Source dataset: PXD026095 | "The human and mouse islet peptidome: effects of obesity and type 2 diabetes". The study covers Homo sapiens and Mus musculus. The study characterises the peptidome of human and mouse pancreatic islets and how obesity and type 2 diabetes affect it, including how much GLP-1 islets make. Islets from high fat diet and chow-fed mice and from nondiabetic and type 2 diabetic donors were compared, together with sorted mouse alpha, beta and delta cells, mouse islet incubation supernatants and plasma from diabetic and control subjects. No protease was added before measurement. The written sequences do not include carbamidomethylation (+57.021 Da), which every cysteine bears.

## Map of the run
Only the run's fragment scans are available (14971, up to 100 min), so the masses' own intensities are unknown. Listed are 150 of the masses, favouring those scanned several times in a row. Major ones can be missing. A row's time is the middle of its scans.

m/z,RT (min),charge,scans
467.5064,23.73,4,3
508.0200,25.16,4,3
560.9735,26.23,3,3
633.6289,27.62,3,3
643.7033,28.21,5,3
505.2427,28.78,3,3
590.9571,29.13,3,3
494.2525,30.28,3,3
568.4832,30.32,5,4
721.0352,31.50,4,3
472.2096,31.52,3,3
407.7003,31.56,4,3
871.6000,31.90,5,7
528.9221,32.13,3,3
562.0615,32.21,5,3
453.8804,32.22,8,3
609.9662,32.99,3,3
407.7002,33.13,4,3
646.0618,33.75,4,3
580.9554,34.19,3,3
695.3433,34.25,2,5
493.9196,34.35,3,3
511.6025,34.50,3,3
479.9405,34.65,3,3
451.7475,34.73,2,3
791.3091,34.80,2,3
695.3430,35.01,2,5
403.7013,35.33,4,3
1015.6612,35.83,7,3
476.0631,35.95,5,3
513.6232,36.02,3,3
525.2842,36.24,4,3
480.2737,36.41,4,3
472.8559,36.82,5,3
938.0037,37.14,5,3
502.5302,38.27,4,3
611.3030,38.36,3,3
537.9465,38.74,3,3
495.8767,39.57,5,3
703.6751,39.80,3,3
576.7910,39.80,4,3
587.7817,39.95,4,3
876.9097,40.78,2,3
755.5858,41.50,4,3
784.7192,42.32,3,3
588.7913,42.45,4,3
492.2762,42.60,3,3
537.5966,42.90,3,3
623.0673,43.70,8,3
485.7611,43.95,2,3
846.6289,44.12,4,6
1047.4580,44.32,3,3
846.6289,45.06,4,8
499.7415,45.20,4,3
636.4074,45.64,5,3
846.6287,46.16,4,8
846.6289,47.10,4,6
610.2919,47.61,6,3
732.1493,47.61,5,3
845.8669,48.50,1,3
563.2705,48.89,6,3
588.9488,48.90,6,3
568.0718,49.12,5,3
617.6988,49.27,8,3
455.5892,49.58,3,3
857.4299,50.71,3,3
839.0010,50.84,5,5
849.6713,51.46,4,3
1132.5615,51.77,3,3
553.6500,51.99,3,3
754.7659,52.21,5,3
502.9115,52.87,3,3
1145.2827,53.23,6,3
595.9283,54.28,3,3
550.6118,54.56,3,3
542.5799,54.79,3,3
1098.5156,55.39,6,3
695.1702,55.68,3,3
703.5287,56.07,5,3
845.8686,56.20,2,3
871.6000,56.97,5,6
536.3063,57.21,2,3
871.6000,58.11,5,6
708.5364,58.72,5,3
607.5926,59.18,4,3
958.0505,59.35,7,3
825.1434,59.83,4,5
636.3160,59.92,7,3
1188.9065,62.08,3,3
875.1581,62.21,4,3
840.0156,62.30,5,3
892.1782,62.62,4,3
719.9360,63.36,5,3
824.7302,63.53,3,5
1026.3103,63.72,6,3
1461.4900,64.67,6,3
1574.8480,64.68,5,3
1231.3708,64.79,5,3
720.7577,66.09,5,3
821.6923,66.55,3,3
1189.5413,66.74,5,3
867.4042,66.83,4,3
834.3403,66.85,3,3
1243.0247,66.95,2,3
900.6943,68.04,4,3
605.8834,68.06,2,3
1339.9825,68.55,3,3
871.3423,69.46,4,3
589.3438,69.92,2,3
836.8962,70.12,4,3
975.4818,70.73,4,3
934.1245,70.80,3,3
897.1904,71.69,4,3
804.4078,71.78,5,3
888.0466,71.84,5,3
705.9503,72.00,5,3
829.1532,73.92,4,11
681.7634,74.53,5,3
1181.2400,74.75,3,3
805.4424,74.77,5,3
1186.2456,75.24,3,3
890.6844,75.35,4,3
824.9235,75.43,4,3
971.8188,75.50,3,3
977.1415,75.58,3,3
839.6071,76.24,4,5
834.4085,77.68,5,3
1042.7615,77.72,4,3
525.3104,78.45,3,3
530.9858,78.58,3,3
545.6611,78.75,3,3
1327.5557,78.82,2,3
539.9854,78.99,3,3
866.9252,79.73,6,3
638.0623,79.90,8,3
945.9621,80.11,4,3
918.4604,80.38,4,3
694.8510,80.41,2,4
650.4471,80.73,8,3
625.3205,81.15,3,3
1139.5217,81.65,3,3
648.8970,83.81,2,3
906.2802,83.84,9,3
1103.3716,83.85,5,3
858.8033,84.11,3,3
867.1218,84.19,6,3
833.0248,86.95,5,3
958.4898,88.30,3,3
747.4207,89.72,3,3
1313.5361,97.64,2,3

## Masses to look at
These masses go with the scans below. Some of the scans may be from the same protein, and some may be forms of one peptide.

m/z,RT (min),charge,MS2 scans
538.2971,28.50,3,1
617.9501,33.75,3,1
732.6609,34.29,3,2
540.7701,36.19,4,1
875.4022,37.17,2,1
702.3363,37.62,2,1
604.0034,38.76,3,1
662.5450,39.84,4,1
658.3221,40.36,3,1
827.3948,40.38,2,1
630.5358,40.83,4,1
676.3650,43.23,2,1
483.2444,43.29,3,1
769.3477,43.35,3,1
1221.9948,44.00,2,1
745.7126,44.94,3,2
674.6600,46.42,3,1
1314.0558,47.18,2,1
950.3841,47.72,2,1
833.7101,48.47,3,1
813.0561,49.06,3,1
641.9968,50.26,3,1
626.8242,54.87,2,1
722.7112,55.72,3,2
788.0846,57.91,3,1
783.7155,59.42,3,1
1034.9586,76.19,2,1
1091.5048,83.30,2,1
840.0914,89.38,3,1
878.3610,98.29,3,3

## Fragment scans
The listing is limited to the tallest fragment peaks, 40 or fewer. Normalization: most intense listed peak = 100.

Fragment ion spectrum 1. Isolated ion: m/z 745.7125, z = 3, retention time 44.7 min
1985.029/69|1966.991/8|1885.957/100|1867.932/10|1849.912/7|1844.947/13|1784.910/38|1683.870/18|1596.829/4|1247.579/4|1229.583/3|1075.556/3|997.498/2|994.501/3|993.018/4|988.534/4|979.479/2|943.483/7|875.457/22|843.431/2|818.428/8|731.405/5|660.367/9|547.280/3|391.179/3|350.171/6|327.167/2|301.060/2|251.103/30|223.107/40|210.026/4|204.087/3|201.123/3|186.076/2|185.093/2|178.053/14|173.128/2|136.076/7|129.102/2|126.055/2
Ranking:
- SYVTTSTRTYSLGSALRPSTS | firm, 99%
From: Vimentin (VIM, P08670, Homo sapiens)
Peaks accounted for:
imm Y: 136.076
int(VT-CO): 173.128
int(PS): 185.093
int(VT): 201.123
a2+: 223.107
b2+: 251.103
b3+: 350.171
y4+: 391.179
y5+: 547.280
y6+: 660.367
y7+: 731.405
y8+: 818.428
y9+: 875.457
y18++: 943.483
b9-H2O+: 979.479
y10+: 988.534
y19++: 993.018
b9+: 997.498
b11-H2O+: 1229.583
b11+: 1247.579
y15+: 1596.829
y16+: 1683.870
y17+: 1784.910
b17+: 1844.947
y18-H2O+: 1867.932
y18+: 1885.957
y19+: 1985.029

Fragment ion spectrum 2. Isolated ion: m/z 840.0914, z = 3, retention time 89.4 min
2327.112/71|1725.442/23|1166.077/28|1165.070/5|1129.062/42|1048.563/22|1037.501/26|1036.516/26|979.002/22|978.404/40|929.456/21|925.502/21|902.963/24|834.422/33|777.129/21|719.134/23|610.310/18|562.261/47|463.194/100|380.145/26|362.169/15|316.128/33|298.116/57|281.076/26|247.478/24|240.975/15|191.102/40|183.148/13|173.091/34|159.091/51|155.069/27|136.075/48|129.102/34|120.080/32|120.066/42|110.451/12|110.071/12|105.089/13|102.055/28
Ranking:
- (+42.01)-SWFVDLAGKAEDLLNRVDQGAAT | good, 90%
From: Golgin subfamily A member 5 (GOLGA5, Q8TBA6, Homo sapiens)
Peaks accounted for:
a1+: 102.055
y1+: 120.066
imm F: 120.080
imm W: 159.091
y2-H2O+: 173.091
y2+: 191.102
b2-H2O+: 298.116
b2+: 316.128
int(FVD): 362.169
b3+: 463.194
b4+: 562.261
p-NH3+++: 834.422
b16++: 929.456
b17++: 979.002
b18++: 1036.516
b20++: 1129.062

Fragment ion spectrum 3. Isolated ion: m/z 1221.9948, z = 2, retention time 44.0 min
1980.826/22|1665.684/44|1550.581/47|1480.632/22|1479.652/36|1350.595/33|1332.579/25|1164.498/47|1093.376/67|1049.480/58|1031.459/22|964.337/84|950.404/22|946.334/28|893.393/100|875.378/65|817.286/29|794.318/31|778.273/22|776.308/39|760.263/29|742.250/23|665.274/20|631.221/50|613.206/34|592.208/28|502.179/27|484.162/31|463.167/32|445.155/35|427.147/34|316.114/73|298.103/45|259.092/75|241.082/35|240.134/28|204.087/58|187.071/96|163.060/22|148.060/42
Ranking:
- EKDYEEVGVDSVEGEGEEEGEE | firm, 99%
From: Tubulin alpha-1A chain (TUBA1A, Q71U36, Homo sapiens) (or a close relative)
Peaks accounted for:
y1+: 148.060
int(EG): 187.071
b2-H2O+: 240.134
y2-H2O+: 259.092
y3-H2O+: 316.114
y4-H2O+: 445.155
y4+: 463.167
y5+: 592.208
b5+: 665.274
y7-H2O+: 760.263
b6-H2O+: 776.308
y7+: 778.273
b6+: 794.318
b7-H2O+: 875.378
b7+: 893.393
y9-H2O+: 946.334
b8+: 950.404
y9+: 964.337
b9-H2O+: 1031.459
b9+: 1049.480
y10+: 1093.376
b10+: 1164.498
b12-H2O+: 1332.579
b12+: 1350.595
b13+: 1479.652
y15+: 1550.581
b15+: 1665.684
b18+: 1980.826

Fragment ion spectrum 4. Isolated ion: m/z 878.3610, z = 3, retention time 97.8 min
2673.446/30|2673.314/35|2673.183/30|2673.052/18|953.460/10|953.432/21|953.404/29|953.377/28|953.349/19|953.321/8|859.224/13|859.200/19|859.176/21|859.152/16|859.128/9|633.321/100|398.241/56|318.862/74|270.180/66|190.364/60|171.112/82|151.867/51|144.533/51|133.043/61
Ranking: no confident match

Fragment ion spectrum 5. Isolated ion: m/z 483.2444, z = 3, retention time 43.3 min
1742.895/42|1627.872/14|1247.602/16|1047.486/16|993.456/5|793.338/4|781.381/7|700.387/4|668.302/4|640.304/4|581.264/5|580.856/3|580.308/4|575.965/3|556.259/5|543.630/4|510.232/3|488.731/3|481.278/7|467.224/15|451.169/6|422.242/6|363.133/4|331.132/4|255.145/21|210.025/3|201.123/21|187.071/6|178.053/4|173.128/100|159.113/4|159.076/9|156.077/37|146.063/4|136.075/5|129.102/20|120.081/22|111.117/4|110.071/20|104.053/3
Ranking:
- SLSLADSGHLPDVH | firm, 99%
From: Plakophilin-3 (PKP3, Q9Y446, Homo sapiens)
Peaks accounted for:
imm H: 110.071
y1+: 156.077
int(AD-CO): 159.076
a2+: 173.128
int(AD): 187.071
b2+: 201.123
y2+: 255.145
y4+: 467.224
y9++: 488.731
y5+: 580.308
y10+: 1047.486
y12+: 1247.602

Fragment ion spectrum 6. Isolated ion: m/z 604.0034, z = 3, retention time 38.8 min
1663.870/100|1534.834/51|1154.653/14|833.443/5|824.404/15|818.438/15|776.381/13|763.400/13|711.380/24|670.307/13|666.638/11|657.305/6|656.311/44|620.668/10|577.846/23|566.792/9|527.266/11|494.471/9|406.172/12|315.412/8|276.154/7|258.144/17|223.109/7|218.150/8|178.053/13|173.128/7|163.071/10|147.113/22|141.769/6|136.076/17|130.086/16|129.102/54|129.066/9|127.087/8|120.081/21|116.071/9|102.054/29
Ranking:
- RNANAEPAVQRTLLEK | good, 90%
From: CD99 antigen (CD99, P14209, Homo sapiens)
Peaks accounted for:
imm E: 102.054
y1-H2O+: 129.102
y1-NH3+: 130.086
y1+: 147.113
y2-H2O+: 258.144
y2+: 276.154
b5+: 527.266
y10++: 577.846
b6+: 656.311
b13++: 711.380
y15-H2O++: 818.438
b8+: 824.404
b14+: 1534.834
b15+: 1663.870

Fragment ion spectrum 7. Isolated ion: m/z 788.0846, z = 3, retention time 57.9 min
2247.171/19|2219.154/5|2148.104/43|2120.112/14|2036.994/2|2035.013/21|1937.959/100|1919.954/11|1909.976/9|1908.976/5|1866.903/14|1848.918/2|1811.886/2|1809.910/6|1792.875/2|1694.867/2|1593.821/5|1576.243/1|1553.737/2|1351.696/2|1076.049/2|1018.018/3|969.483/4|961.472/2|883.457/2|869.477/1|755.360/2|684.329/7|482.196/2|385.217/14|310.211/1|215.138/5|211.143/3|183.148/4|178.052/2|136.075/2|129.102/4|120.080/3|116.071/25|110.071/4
Ranking:
- RLDPSDAKFVDVIHTDGAPIVP | firm, 99%
From: Pancreatic triacylglycerol lipase (PNLIP, P16233, Homo sapiens)
Peaks accounted for:
imm H: 110.071
y1+: 116.071
imm F: 120.080
int(PI-CO): 183.148
int(PI): 211.143
y2+: 215.138
y3-H2O+: 310.211
b3+: 385.217
b6+: 684.329
b7+: 755.360
b8+: 883.457
b18++: 969.483
b19++: 1018.018
b14+: 1593.821
b15+: 1694.867
b16-NH3+: 1792.875
b16+: 1809.910
b17-H2O+: 1848.918
b17+: 1866.903
a18+: 1909.976
b18-H2O+: 1919.954
b18+: 1937.959
b19+: 2035.013
a20+: 2120.112
b20+: 2148.104
b21+: 2247.171

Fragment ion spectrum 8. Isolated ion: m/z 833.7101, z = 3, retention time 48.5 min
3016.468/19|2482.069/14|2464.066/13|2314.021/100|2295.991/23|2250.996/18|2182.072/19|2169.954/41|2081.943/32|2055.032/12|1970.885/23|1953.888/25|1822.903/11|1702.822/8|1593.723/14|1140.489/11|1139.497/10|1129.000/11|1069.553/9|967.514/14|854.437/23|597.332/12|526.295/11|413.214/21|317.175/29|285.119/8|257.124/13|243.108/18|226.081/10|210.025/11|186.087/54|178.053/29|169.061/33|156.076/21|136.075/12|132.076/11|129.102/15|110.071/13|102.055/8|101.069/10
Ranking:
- GQGSSEDDLQEEEQIEQAIKEH | firm, 99%
From: Secretogranin-2 (SCG2, P13521, Homo sapiens)
Peaks accounted for:
imm Q: 101.069
imm E: 102.055
imm H: 110.071
y1+: 156.076
b2-NH3+: 169.061
b2+: 186.087
b3-NH3+: 226.081
b3+: 243.108
y2+: 285.119
y3+: 413.214
y4+: 526.295
y5+: 597.332
y7+: 854.437
y8+: 967.514
y19++: 1129.000
y13-NH3+: 1593.723
y16+: 1953.888
y18+: 2169.954
y20-H2O+: 2295.991
y20+: 2314.021

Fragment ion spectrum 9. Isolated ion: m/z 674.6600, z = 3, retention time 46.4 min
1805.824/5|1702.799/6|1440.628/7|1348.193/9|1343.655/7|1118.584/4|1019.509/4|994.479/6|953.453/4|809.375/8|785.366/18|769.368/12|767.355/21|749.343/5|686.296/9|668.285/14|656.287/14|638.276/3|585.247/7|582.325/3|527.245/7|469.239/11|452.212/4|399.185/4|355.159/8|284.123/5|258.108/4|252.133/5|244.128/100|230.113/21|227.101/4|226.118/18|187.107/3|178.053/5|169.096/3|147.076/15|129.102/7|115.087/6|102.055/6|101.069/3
Ranking:
- PGEATETVPATEQELPQPQ | firm, 99%
From: Nascent polypeptide-associated complex subunit alpha (NACA, Q13765, Homo sapiens)
Peaks accounted for:
imm Q: 101.069
imm E: 102.055
y1+: 147.076
int(PA): 169.096
y2-H2O+: 226.118
y2-NH3+: 227.101
int(EQ-CO): 230.113
y2+: 244.128
int(EQ): 258.108
b3+: 284.123
b4+: 355.159
int(PATE): 399.185
y4-NH3+: 452.212
y4+: 469.239
int(PATEQ): 527.245
y5+: 582.325
b6+: 585.247
int(PATEQE): 656.287
b7-H2O+: 668.285
b7+: 686.296
b8-H2O+: 767.355
b8+: 785.366
b10+: 953.453

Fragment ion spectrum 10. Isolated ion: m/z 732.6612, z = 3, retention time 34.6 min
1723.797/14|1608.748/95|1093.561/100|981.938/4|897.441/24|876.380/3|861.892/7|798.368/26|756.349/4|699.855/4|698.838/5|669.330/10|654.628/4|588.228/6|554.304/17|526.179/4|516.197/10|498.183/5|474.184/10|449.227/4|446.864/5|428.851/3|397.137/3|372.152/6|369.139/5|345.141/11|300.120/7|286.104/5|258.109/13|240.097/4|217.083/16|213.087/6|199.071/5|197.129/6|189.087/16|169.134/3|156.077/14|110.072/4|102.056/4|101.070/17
Ranking:
- SEQENPDSSEPVVEDERLH | firm, 99%
From: Aspartyl/asparaginyl beta-hydroxylase (ASPH, Q12797, Homo sapiens)
Peaks accounted for:
imm Q: 101.070
imm E: 102.056
imm H: 110.072
y1+: 156.077
int(PV-CO): 169.134
a2+: 189.087
int(PV): 197.129
b2-H2O+: 199.071
int(PD): 213.087
b2+: 217.083
int(EQ-H2O): 240.097
int(EQ): 258.109
int(PDS): 300.120
b3+: 345.141
int(QEN): 372.152
y7++: 449.227
b4+: 474.184
y4+: 554.304
b5+: 588.228
y5+: 669.330
y12++: 698.838
y13++: 756.349
y6+: 798.368
y15++: 861.892
y7+: 897.441
y17-NH3++: 981.938
y9+: 1093.561
y14+: 1608.748

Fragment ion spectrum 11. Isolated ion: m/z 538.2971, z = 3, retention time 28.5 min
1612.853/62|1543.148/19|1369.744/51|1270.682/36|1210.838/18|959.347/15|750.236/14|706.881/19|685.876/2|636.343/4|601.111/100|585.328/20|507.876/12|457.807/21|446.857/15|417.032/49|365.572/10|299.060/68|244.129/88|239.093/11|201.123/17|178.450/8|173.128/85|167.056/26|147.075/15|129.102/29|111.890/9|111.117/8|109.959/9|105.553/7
Ranking:
- SISGKRSAPGGGSKVPQ | good, 90%
Peaks accounted for:
y1+: 147.075
a2+: 173.128
b2+: 201.123
y2+: 244.129
y15++: 706.881
b14+: 1270.682
b15+: 1369.744

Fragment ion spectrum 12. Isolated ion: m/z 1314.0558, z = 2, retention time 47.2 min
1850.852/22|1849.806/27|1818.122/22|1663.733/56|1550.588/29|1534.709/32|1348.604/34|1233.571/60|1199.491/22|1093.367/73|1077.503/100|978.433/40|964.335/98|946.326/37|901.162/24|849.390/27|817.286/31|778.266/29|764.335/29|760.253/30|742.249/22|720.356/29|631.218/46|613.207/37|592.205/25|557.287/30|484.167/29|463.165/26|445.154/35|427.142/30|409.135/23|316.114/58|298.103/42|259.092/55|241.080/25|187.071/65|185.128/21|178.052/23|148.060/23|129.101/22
Relative to scan 3, this peptide measures about 184.12 Da heavier. Recurring here: that scan's y1+, y4+, y5+, y7+, y9+, y10+ and y15+. Shifted by that mass: that scan's b5+ to 849.390 (b7+ here), b6+ to 978.433 (b8+ here), b7+ to 1077.503 (b9+ here), b10+ to 1348.604 (b12+ here), b12+ to 1534.709 (b14+ here).
Ranking:
- ALEKDYEEVGVDSVEGEGEEEGEE | firm, 99%
From: Tubulin alpha-1A chain (TUBA1A, Q71U36, Homo sapiens) (or a close relative)
Peaks accounted for:
y1+: 148.060
b2+: 185.128
int(EG): 187.071
y2-H2O+: 259.092
y3-H2O+: 316.114
y4-H2O+: 445.154
y4+: 463.165
b5+: 557.287
y5+: 592.205
b6+: 720.356
y7-H2O+: 760.253
y7+: 778.266
b7+: 849.390
y9-H2O+: 946.326
y9+: 964.335
b8+: 978.433
b9+: 1077.503
y10+: 1093.367
b11+: 1233.571
b12+: 1348.604
b14+: 1534.709
y15+: 1550.588
b15+: 1663.733
b17+: 1849.806

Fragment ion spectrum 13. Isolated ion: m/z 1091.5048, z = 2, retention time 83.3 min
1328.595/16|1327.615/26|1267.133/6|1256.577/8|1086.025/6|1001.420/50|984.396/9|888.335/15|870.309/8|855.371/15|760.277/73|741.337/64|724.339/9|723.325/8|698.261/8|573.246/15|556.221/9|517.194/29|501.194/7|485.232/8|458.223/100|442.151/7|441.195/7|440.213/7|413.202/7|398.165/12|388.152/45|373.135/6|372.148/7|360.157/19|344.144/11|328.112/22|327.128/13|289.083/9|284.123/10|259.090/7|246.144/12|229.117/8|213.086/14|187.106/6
Ranking:
- (+42.01)-MDVENEQILNVNPADPDNL | firm, 99%
From: Programmed cell death protein 4 (PDCD4, Q53EL6, Homo sapiens)
Peaks accounted for:
int(DP): 213.086
y2-NH3+: 229.117
y2+: 246.144
int(PAD): 284.123
b2+: 289.083
int(PDN): 327.128
int(DPD): 328.112
y3-NH3+: 344.144
a3+: 360.157
int(NEQ): 372.148
int(ENE): 373.135
b3+: 388.152
int(NPAD): 398.165
y4-H2O+: 440.213
y4-NH3+: 441.195
int(DPDN): 442.151
y4+: 458.223
int(NEQI): 485.232
int(ENEQ): 501.194
b4+: 517.194
y5-NH3+: 556.221
y5+: 573.246
y7-H2O+: 723.325
y7+: 741.337
b6+: 760.277
b7+: 888.335
b8-NH3+: 984.396
b8+: 1001.420
b11+: 1327.615

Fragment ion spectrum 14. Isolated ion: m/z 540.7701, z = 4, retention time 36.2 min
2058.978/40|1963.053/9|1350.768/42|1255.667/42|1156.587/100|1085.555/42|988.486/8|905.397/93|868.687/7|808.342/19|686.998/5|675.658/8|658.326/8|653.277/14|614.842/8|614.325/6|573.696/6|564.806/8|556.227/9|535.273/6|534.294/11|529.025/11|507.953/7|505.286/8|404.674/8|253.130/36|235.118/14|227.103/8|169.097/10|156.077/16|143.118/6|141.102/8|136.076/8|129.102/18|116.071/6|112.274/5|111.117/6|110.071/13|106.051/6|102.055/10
Ranking:
- GLKERSTSEPAVPPEEAEPH | good, 90%
From: Aspartyl/asparaginyl beta-hydroxylase (ASPH, Q12797, Homo sapiens)
Peaks accounted for:
imm E: 102.055
imm H: 110.071
b3-H2O++: 141.102
a2+: 143.118
y1+: 156.077
int(PA): 169.097
int(EP): 227.103
y2-H2O+: 235.118
y2+: 253.130
y7++: 404.674
int(PEEAE): 556.227
int(PPEEAE): 653.277
y7+: 808.342
y8+: 905.397
b9+: 988.486
b10+: 1085.555
b11+: 1156.587
b12+: 1255.667

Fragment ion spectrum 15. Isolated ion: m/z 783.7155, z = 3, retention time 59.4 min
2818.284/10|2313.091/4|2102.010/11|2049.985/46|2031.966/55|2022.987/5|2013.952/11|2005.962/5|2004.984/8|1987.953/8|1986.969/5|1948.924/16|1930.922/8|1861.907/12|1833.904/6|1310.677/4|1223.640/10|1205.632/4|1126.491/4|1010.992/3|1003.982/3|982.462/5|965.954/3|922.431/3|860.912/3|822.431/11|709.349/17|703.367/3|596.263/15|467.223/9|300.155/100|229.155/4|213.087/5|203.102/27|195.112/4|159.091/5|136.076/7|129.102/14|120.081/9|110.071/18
Ranking:
- (+42.01)-STVHEILCKLSLEGDHSTPPS | firm, 99%
From: Annexin A2 (ANXA2, P07355, Homo sapiens) (or a close relative)
Peaks accounted for:
imm H: 110.071
int(PP): 195.112
y2+: 203.102
b2-H2O+: 213.087
y3+: 300.155
b4+: 467.223
b5+: 596.263
b6+: 709.349
b7+: 822.431
b8+: 982.462
y11+: 1126.491
b10-H2O+: 1205.632
b10+: 1223.640
b11+: 1310.677
a16+: 1833.904
b16+: 1861.907
b17-H2O+: 1930.922
b17+: 1948.924
b18-H2O+: 2031.966
b18+: 2049.985
y19-NH3+: 2102.010

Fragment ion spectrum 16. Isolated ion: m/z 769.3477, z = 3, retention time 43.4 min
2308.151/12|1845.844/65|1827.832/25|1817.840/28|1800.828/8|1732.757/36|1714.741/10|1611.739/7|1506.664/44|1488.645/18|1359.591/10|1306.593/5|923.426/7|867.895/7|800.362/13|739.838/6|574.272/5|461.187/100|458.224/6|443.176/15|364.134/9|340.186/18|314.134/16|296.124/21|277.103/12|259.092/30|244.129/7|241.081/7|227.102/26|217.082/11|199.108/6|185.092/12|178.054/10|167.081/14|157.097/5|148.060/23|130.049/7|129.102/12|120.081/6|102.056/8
Ranking:
- KDDVKEGEGGQESFPELPSEE | good, 90%
From: Protein Niban 1 (NIBAN1, Q9BZQ8, Homo sapiens)
Peaks accounted for:
imm E: 102.056
imm F: 120.081
y1-H2O+: 130.049
y1+: 148.060
int(PS-CO): 157.097
int(PS-H2O): 167.081
int(PS): 185.092
int(ES): 217.082
b2-NH3+: 227.102
b2+: 244.129
y2-H2O+: 259.092
y2+: 277.103
int(PSE-H2O): 296.124
int(PSE): 314.134
int(PEL): 340.186
y3+: 364.134
y4-H2O+: 443.176
b4+: 458.224
y4+: 461.187
y5+: 574.272
y7+: 800.362
b17++: 923.426
b13+: 1359.591
b14-H2O+: 1488.645
b14+: 1506.664
b16-H2O+: 1714.741
b16+: 1732.757
a17+: 1817.840
b17-H2O+: 1827.832
b17+: 1845.844

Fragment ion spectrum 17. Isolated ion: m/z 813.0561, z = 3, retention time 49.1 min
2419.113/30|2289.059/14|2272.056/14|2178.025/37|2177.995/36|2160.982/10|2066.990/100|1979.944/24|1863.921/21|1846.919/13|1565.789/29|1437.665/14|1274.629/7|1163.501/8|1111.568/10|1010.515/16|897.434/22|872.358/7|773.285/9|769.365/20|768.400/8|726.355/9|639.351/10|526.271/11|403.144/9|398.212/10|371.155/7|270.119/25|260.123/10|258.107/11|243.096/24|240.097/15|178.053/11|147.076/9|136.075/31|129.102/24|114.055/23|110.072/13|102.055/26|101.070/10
Ranking:
- (+42.01)-AEQSDEAVKYYTLEEIQKHN | firm, 99%
From: Cytochrome b5 (CYB5A, P00167, Homo sapiens)
Peaks accounted for:
imm Q: 101.070
imm E: 102.055
imm H: 110.072
b1+: 114.055
imm Y: 136.075
int(EQ-H2O): 240.097
b2+: 243.096
int(EQ): 258.107
y2+: 270.119
b3+: 371.155
y3+: 398.212
int(SDEA): 403.144
y4+: 526.271
y5+: 639.351
y6+: 768.400
b7+: 773.285
b8+: 872.358
y7+: 897.434
y8+: 1010.515
y9+: 1111.568
b10+: 1163.501
y10+: 1274.629
y12+: 1565.789
y15-H2O+: 1846.919
y16+: 1979.944
y17+: 2066.990
y18-NH3+: 2178.025

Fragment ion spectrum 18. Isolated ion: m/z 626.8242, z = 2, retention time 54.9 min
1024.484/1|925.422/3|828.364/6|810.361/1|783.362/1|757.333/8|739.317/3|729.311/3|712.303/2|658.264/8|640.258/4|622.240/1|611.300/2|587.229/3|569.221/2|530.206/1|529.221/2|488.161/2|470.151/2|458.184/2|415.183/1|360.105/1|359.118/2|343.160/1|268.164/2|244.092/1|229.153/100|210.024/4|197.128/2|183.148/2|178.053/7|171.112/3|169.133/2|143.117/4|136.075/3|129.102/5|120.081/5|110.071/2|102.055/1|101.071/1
Ranking:
- AVEDDQVAPVPL | firm, 99%
From: Kinectin (KTN1, Q86UP2, Homo sapiens)
Peaks accounted for:
imm Q: 101.071
imm E: 102.055
a2+: 143.117
int(PV-CO): 169.133
b2+: 171.112
int(PV): 197.128
y2+: 229.153
int(DQ): 244.092
int(VAP): 268.164
int(DQV): 343.160
int(DDQ): 359.118
int(EDD): 360.105
b4+: 415.183
int(DDQV): 458.184
int(EDDQ): 488.161
b5+: 530.206
b6-H2O+: 640.258
b6+: 658.264
b7-H2O+: 739.317
b7+: 757.333
b8-H2O+: 810.361
b8+: 828.364
b9+: 925.422
b10+: 1024.484

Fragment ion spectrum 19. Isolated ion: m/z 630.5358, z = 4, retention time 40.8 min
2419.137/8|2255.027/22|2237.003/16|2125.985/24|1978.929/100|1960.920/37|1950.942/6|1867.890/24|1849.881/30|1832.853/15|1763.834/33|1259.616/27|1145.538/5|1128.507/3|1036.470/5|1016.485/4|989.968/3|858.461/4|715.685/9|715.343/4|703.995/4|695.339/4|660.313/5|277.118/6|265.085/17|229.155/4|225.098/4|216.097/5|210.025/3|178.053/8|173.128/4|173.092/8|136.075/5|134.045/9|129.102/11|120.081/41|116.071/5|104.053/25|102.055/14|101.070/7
Ranking:
- SHLRNSPEDKRAGGEESQFEMD | good, 90%
From: Eukaryotic translation initiation factor 4E-binding protein 1 (EIF4EBP1, Q13541, Homo sapiens)
Peaks accounted for:
imm Q: 101.070
imm E: 102.055
imm M: 104.053
imm F: 120.081
y1+: 134.045
int(SQ): 216.097
b2+: 225.098
y2+: 265.085
int(FE): 277.118
b18+++: 660.313
b18++: 989.968
b9+: 1036.470
b16+: 1763.834
b17-H2O+: 1832.853
a18+: 1950.942
b18-H2O+: 1960.920
b18+: 1978.929
b19+: 2125.985
b20-H2O+: 2237.003
b20+: 2255.027

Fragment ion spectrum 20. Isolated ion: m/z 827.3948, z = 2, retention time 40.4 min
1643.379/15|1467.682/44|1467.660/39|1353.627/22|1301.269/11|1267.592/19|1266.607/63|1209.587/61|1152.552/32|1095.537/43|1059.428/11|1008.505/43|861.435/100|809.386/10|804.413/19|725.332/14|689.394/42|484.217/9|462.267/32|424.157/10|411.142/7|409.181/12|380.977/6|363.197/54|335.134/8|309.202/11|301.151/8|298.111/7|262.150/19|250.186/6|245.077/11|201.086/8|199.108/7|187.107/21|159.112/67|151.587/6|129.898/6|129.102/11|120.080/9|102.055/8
Ranking:
- SVGGSGGGSFGDNLVTRS | firm, 99%
From: Prelamin-A/C (LMNA, P02545, Homo sapiens)
Peaks accounted for:
imm F: 120.080
a2+: 159.112
b2+: 187.107
y2+: 262.150
b4+: 301.151
y3+: 363.197
y4+: 462.267
b7-H2O+: 484.217
y6+: 689.394
y16-H2O++: 725.332
y7+: 804.413
y8+: 861.435
y9+: 1008.505
y10+: 1095.537
y11+: 1152.552
y12+: 1209.587
y13+: 1266.607
y14+: 1353.627
y16+: 1467.682

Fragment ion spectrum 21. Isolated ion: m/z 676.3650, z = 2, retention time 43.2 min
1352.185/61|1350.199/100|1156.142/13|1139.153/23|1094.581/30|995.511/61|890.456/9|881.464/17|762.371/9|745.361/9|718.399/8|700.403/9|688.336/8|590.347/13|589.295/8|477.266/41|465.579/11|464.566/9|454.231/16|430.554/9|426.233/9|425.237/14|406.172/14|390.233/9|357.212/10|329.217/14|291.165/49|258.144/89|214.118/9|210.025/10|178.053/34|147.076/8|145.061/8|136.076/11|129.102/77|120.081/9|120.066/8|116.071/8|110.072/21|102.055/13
Ranking:
- SGLVNYQISVKGS | firm, 99%
From: Beta-glucuronidase (GUSB, P08236, Homo sapiens)
Peaks accounted for:
imm Y: 136.076
b2+: 145.061
int(VN): 214.118
b3+: 258.144
y3+: 291.165
a4+: 329.217
b4+: 357.212
y4+: 390.233
int(NYQ): 406.172
b5-NH3+: 454.231
y5+: 477.266
y6+: 590.347
y7-H2O+: 700.403
y7+: 718.399
b7+: 762.371
y8+: 881.464
y9+: 995.511
y10+: 1094.581

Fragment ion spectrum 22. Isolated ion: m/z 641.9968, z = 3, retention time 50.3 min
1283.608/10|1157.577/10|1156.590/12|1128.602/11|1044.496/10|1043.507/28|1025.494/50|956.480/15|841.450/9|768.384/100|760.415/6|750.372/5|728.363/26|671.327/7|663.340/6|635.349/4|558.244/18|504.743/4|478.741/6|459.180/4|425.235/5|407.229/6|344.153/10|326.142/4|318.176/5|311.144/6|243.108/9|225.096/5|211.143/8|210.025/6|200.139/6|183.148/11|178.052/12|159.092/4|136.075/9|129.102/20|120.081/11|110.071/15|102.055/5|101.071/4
Ranking:
- NLRETNLDSLPLVDTHS | firm, 99%
From: Vimentin (VIM, P08670, Homo sapiens)
Peaks accounted for:
imm E: 102.055
imm H: 110.071
int(LP-CO): 183.148
a2+: 200.139
int(LP): 211.143
y2-H2O+: 225.096
y2+: 243.108
y3-H2O+: 326.142
y3+: 344.153
int(PLVD): 425.235
y4+: 459.180
b8++: 478.741
y5+: 558.244
int(PLVDTH): 663.340
y6+: 671.327
b6+: 728.363
y7-H2O+: 750.372
y7+: 768.384
b7+: 841.450
b8+: 956.480
b9-H2O+: 1025.494
b9+: 1043.507
a10+: 1128.602
b10+: 1156.590

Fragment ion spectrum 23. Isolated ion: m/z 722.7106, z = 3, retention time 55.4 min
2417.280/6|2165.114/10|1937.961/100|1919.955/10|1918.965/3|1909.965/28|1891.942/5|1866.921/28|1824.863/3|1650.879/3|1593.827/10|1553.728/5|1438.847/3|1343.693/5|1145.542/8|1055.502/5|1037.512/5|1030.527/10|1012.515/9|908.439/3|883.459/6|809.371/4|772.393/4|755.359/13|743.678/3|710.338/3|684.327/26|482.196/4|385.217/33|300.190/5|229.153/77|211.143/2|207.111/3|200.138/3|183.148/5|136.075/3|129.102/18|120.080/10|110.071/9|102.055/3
Relative to scan 7, the neutral mass is about 196.12 Da lighter. The peaks in common include that scan's b3+, b6+, b7+, b8+, b14+, b17+ and b18+.
Ranking:
- RLDPSDAKFVDVIHTDGAPI | firm, 99%
From: Pancreatic triacylglycerol lipase (PNLIP, P16233, Homo sapiens)
Peaks accounted for:
imm H: 110.071
imm F: 120.080
int(AK): 200.138
y2-H2O+: 211.143
y2+: 229.153
y3+: 300.190
b3+: 385.217
b6+: 684.327
y7+: 710.338
b7+: 755.359
b8+: 883.459
b9-H2O+: 1012.515
b9+: 1030.527
y10+: 1037.512
b12+: 1343.693
b14+: 1593.827
b17+: 1866.921
a18+: 1909.965
b18-H2O+: 1919.955
b18+: 1937.961

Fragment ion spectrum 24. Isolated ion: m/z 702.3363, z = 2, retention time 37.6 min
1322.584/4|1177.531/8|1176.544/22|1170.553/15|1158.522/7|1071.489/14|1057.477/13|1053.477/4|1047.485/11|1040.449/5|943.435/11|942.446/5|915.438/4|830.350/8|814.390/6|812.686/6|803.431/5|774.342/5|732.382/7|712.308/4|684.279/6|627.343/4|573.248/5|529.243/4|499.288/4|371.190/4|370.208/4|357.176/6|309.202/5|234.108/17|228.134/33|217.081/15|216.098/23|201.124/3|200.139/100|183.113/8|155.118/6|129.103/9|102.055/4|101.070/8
Ranking:
- NIEDEAKEQIQS | firm, 99%
From: Aspartyl/asparaginyl beta-hydroxylase (ASPH, Q12797, Homo sapiens)
Peaks accounted for:
imm Q: 101.070
imm E: 102.055
a2+: 200.139
y2-H2O+: 216.098
y2-NH3+: 217.081
b2+: 228.134
y2+: 234.108
b3+: 357.176
int(QIQ): 370.208
int(EQI): 371.190
int(KEQI): 499.288
b9++: 529.243
y6+: 732.382
y7+: 803.431
y8-NH3+: 915.438
b9-NH3+: 1040.449
y9+: 1047.485
b9+: 1057.477
y10-H2O+: 1158.522
b10+: 1170.553
y10+: 1176.544

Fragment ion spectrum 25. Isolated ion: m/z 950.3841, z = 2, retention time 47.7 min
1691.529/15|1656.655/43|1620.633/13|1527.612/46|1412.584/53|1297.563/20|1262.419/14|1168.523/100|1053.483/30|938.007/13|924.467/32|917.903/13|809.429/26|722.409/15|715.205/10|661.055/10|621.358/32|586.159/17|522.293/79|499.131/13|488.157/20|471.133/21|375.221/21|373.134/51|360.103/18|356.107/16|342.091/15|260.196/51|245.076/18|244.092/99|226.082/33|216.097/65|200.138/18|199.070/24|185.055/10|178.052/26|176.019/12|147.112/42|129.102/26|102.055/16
Ranking:
- NEEDDEDEDSTVFDIK | firm, 99%
From: Membrane protein FAM174B (FAM174B, Q3ZCQ3, Homo sapiens)
Peaks accounted for:
imm E: 102.055
y1-H2O+: 129.102
y1+: 147.112
a2+: 216.097
b2-H2O+: 226.082
b2+: 244.092
int(ED): 245.076
y2+: 260.196
int(EDD-H2O): 342.091
b3-NH3+: 356.107
int(EDD): 360.103
b3+: 373.134
y3+: 375.221
b4-NH3+: 471.133
b4+: 488.157
y4+: 522.293
b5-NH3+: 586.159
y5+: 621.358
b6-NH3+: 715.205
y6+: 722.409
y7+: 809.429
y8+: 924.467
y9+: 1053.483
y10+: 1168.523
y11+: 1297.563
y12+: 1412.584
y13+: 1527.612
y14+: 1656.655

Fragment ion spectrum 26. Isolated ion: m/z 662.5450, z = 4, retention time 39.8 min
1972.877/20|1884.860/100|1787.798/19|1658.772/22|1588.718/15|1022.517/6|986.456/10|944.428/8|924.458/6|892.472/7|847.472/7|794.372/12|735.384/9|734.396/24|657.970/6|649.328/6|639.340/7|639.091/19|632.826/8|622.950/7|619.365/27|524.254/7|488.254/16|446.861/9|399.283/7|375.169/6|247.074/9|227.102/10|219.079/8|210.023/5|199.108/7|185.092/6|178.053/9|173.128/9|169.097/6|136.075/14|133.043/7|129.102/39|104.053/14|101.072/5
Ranking:
- MDDNSLSPEACYECKINGYPKR | good, 90%
From: Fibrillin-1 (FBN1, P35555, Homo sapiens)
Peaks accounted for:
imm M: 104.053
imm C(cam): 133.043
imm Y: 136.075
int(SP): 185.092
int(PE-CO): 199.108
a2+: 219.079
int(PE): 227.102
b2+: 247.074
y10++: 632.826
y16+++: 657.970
y6+: 734.396
y12++: 794.372
y7+: 847.472
y16++: 986.456
y13+: 1658.772
y14+: 1787.798
y15+: 1884.860

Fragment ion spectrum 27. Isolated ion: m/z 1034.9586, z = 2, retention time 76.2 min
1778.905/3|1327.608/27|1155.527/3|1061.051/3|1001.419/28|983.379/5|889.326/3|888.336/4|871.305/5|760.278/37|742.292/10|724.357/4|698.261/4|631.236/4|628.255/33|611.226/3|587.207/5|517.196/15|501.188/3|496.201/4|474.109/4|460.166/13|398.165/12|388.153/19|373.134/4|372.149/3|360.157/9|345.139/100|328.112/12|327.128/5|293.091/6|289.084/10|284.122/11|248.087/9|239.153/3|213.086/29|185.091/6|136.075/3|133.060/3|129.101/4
Compared with scan 13, the neutral mass is about 113.09 Da lighter. Recurring here: scan 13's b2+, b3+, b4+, b6+, b7+, b8+ and b11+. Moved by the same mass: scan 13's y4+ to 345.139 (y3+ here), y7+ to 628.255 (y6+ here).
Ranking:
- (+42.01)-MDVENEQILNVNPADPDN | firm, 99%
From: Programmed cell death protein 4 (PDCD4, Q53EL6, Homo sapiens)
Peaks accounted for:
y1+: 133.060
int(DP-CO): 185.091
int(DP): 213.086
y2+: 248.087
int(PAD): 284.122
b2+: 289.084
y3-H2O+: 327.128
y3-NH3+: 328.112
y3+: 345.139
a3+: 360.157
int(NEQ): 372.149
int(ENE): 373.134
b3+: 388.153
int(NPAD): 398.165
y4+: 460.166
int(PADPD): 496.201
int(ENEQ): 501.188
b4+: 517.196
y6-NH3+: 611.226
y6+: 628.255
b5+: 631.236
y7+: 742.292
b6+: 760.278
b7-NH3+: 871.305
b7+: 888.336
b8+: 1001.419
b11+: 1327.608

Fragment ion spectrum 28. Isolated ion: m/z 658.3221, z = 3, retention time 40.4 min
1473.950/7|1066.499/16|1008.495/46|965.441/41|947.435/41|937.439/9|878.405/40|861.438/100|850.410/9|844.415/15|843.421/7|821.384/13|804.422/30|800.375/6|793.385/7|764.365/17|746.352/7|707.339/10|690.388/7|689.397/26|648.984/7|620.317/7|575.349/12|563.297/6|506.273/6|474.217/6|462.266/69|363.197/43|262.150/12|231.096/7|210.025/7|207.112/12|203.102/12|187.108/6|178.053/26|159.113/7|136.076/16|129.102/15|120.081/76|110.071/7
Compared with scan 20, this peptide measures about 319.17 Da heavier. The peaks in common include scan 20's y2+, y3+, y4+, y6+, y7+, y8+ and y9+. Shifted by that mass: scan 20's b2+ to 506.273 (b4+ here), b4+ to 620.317 (b6+ here).
Ranking:
- YRSVGGSGGGSFGDNLVTRS | firm, 99%
From: Prelamin-A/C (LMNA, P02545, Homo sapiens)
Peaks accounted for:
imm F: 120.081
imm Y: 136.076
int(SV-CO): 159.113
int(SV): 187.108
y2+: 262.150
y3+: 363.197
y4+: 462.266
b11-H2O++: 474.217
b4+: 506.273
b5+: 563.297
y5+: 575.349
b6+: 620.317
y6+: 689.397
b7+: 707.339
b8-H2O+: 746.352
b8+: 764.365
y7+: 804.422
b9+: 821.384
y8-H2O+: 843.421
y8-NH3+: 844.415
a10+: 850.410
y8+: 861.438
b10+: 878.405
a11+: 937.439
b11-H2O+: 947.435
b11+: 965.441
y9+: 1008.495

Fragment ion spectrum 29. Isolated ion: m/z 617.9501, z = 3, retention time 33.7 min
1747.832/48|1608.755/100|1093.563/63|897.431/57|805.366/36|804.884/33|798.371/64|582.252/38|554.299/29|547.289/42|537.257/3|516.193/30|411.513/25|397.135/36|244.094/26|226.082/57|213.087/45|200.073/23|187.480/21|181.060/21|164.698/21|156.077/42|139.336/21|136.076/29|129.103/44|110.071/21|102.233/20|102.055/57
Compared with scan 10, this peptide measures about 344.13 Da lighter. The peaks in common include scan 10's y1+, y4+, y6+, y7+, y9+ and y14+. Shifted by that mass: scan 10's b5+ to 244.094 (b2+ here).
Ranking:
- ENPDSSEPVVEDERLH | good, 90%
From: Aspartyl/asparaginyl beta-hydroxylase (ASPH, Q12797, Homo sapiens)
Peaks accounted for:
a1+: 102.055
imm H: 110.071
y1+: 156.077
int(PD): 213.087
b2-H2O+: 226.082
b2+: 244.094
int(PDSSE): 516.193
y9++: 547.289
y4+: 554.299
y6+: 798.371
y14++: 804.884
y7+: 897.431
y9+: 1093.563
y14+: 1608.755

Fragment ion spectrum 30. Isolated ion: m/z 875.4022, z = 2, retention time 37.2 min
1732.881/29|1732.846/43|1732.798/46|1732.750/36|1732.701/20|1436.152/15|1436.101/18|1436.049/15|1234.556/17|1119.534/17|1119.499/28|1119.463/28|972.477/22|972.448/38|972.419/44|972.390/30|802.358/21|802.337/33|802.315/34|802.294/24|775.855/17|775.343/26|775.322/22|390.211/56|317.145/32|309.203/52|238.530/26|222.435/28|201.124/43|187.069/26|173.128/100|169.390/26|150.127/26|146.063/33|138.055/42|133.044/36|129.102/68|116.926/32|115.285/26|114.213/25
Ranking:
- SITNTNFGICHDAGRS | good, 90%
From: Colipase (CLPS, P04118, Homo sapiens)
Peaks accounted for:
imm C(cam): 133.044
a2+: 173.128
b2+: 201.124
int(TNT): 317.145
y4+: 390.211
y14++: 775.343
y7+: 802.337
y9+: 972.419
y10+: 1119.499

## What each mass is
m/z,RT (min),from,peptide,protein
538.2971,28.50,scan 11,SISGKRSAPGGGSKVPQ,-
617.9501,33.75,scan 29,ENPDSSEPVVEDERLH,ASPH
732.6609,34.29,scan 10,SEQENPDSSEPVVEDERLH,ASPH
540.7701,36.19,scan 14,GLKERSTSEPAVPPEEAEPH,ASPH
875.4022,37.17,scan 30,SITNTNFGICHDAGRS,CLPS
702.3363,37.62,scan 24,NIEDEAKEQIQS,ASPH
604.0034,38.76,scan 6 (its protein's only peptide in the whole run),RNANAEPAVQRTLLEK,CD99 (rests on one peptide)
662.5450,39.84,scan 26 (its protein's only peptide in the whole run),MDDNSLSPEACYECKINGYPKR,FBN1 (rests on one peptide)
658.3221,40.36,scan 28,YRSVGGSGGGSFGDNLVTRS,LMNA
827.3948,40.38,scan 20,SVGGSGGGSFGDNLVTRS,LMNA
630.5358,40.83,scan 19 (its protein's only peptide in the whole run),SHLRNSPEDKRAGGEESQFEMD,EIF4EBP1 (rests on one peptide)
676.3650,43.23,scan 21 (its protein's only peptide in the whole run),SGLVNYQISVKGS,GUSB (rests on one peptide)
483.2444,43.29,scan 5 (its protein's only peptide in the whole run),SLSLADSGHLPDVH,PKP3 (rests on one peptide)
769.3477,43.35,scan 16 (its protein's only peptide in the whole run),KDDVKEGEGGQESFPELPSEE,NIBAN1 (rests on one peptide)
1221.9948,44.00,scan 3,EKDYEEVGVDSVEGEGEEEGEE,TUBA1A (or a close relative)
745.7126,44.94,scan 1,SYVTTSTRTYSLGSALRPSTS,VIM
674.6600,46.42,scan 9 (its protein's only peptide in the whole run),PGEATETVPATEQELPQPQ,NACA (rests on one peptide)
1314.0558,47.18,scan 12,ALEKDYEEVGVDSVEGEGEEEGEE,TUBA1A (or a close relative)
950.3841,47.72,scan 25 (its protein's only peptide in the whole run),NEEDDEDEDSTVFDIK,FAM174B (rests on one peptide)
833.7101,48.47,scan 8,GQGSSEDDLQEEEQIEQAIKEH,SCG2
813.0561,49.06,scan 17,(+42.01)-AEQSDEAVKYYTLEEIQKHN,CYB5A
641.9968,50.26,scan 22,NLRETNLDSLPLVDTHS,VIM
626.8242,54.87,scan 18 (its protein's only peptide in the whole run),AVEDDQVAPVPL,KTN1 (rests on one peptide)
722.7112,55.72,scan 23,RLDPSDAKFVDVIHTDGAPI,PNLIP
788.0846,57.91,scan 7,RLDPSDAKFVDVIHTDGAPIVP,PNLIP
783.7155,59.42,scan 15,(+42.01)-STVHEILCKLSLEGDHSTPPS,ANXA2 (or a close relative)
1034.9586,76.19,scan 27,(+42.01)-MDVENEQILNVNPADPDN,PDCD4
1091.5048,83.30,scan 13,(+42.01)-MDVENEQILNVNPADPDNL,PDCD4
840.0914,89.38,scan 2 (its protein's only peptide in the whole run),(+42.01)-SWFVDLAGKAEDLLNRVDQGAAT,GOLGA5 (rests on one peptide)
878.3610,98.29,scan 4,unlabelled,-

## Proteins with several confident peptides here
- Scans 1 and 22: 2 peptides of Vimentin (VIM, P08670, Homo sapiens). These scans cover residues 29-49 and 422-438 of its 466 residues.
- Scans 3 and 12: 2 peptides of Tubulin alpha-1A chain (TUBA1A, Q71U36, Homo sapiens). These scans cover residues 427-450 of its 451 residues. Each could also come from a close relative.
- Scans 7 and 23: 2 peptides of Pancreatic triacylglycerol lipase (PNLIP, P16233, Homo sapiens). These scans cover residues 207-228 of its 465 residues.
- Scans 10, 14, 24 and 29: 4 peptides of Aspartyl/asparaginyl beta-hydroxylase (ASPH, Q12797, Homo sapiens). These scans cover residues 108-127, 142-153 and 231-249 of its 758 residues.
- Scans 13 and 27: 2 peptides of Programmed cell death protein 4 (PDCD4, Q53EL6, Homo sapiens). These scans cover residues 1-19 of its 469 residues.
- Scans 20 and 28: 2 peptides of Prelamin-A/C (LMNA, P02545, Homo sapiens). These scans cover residues 626-645 of its 664 residues.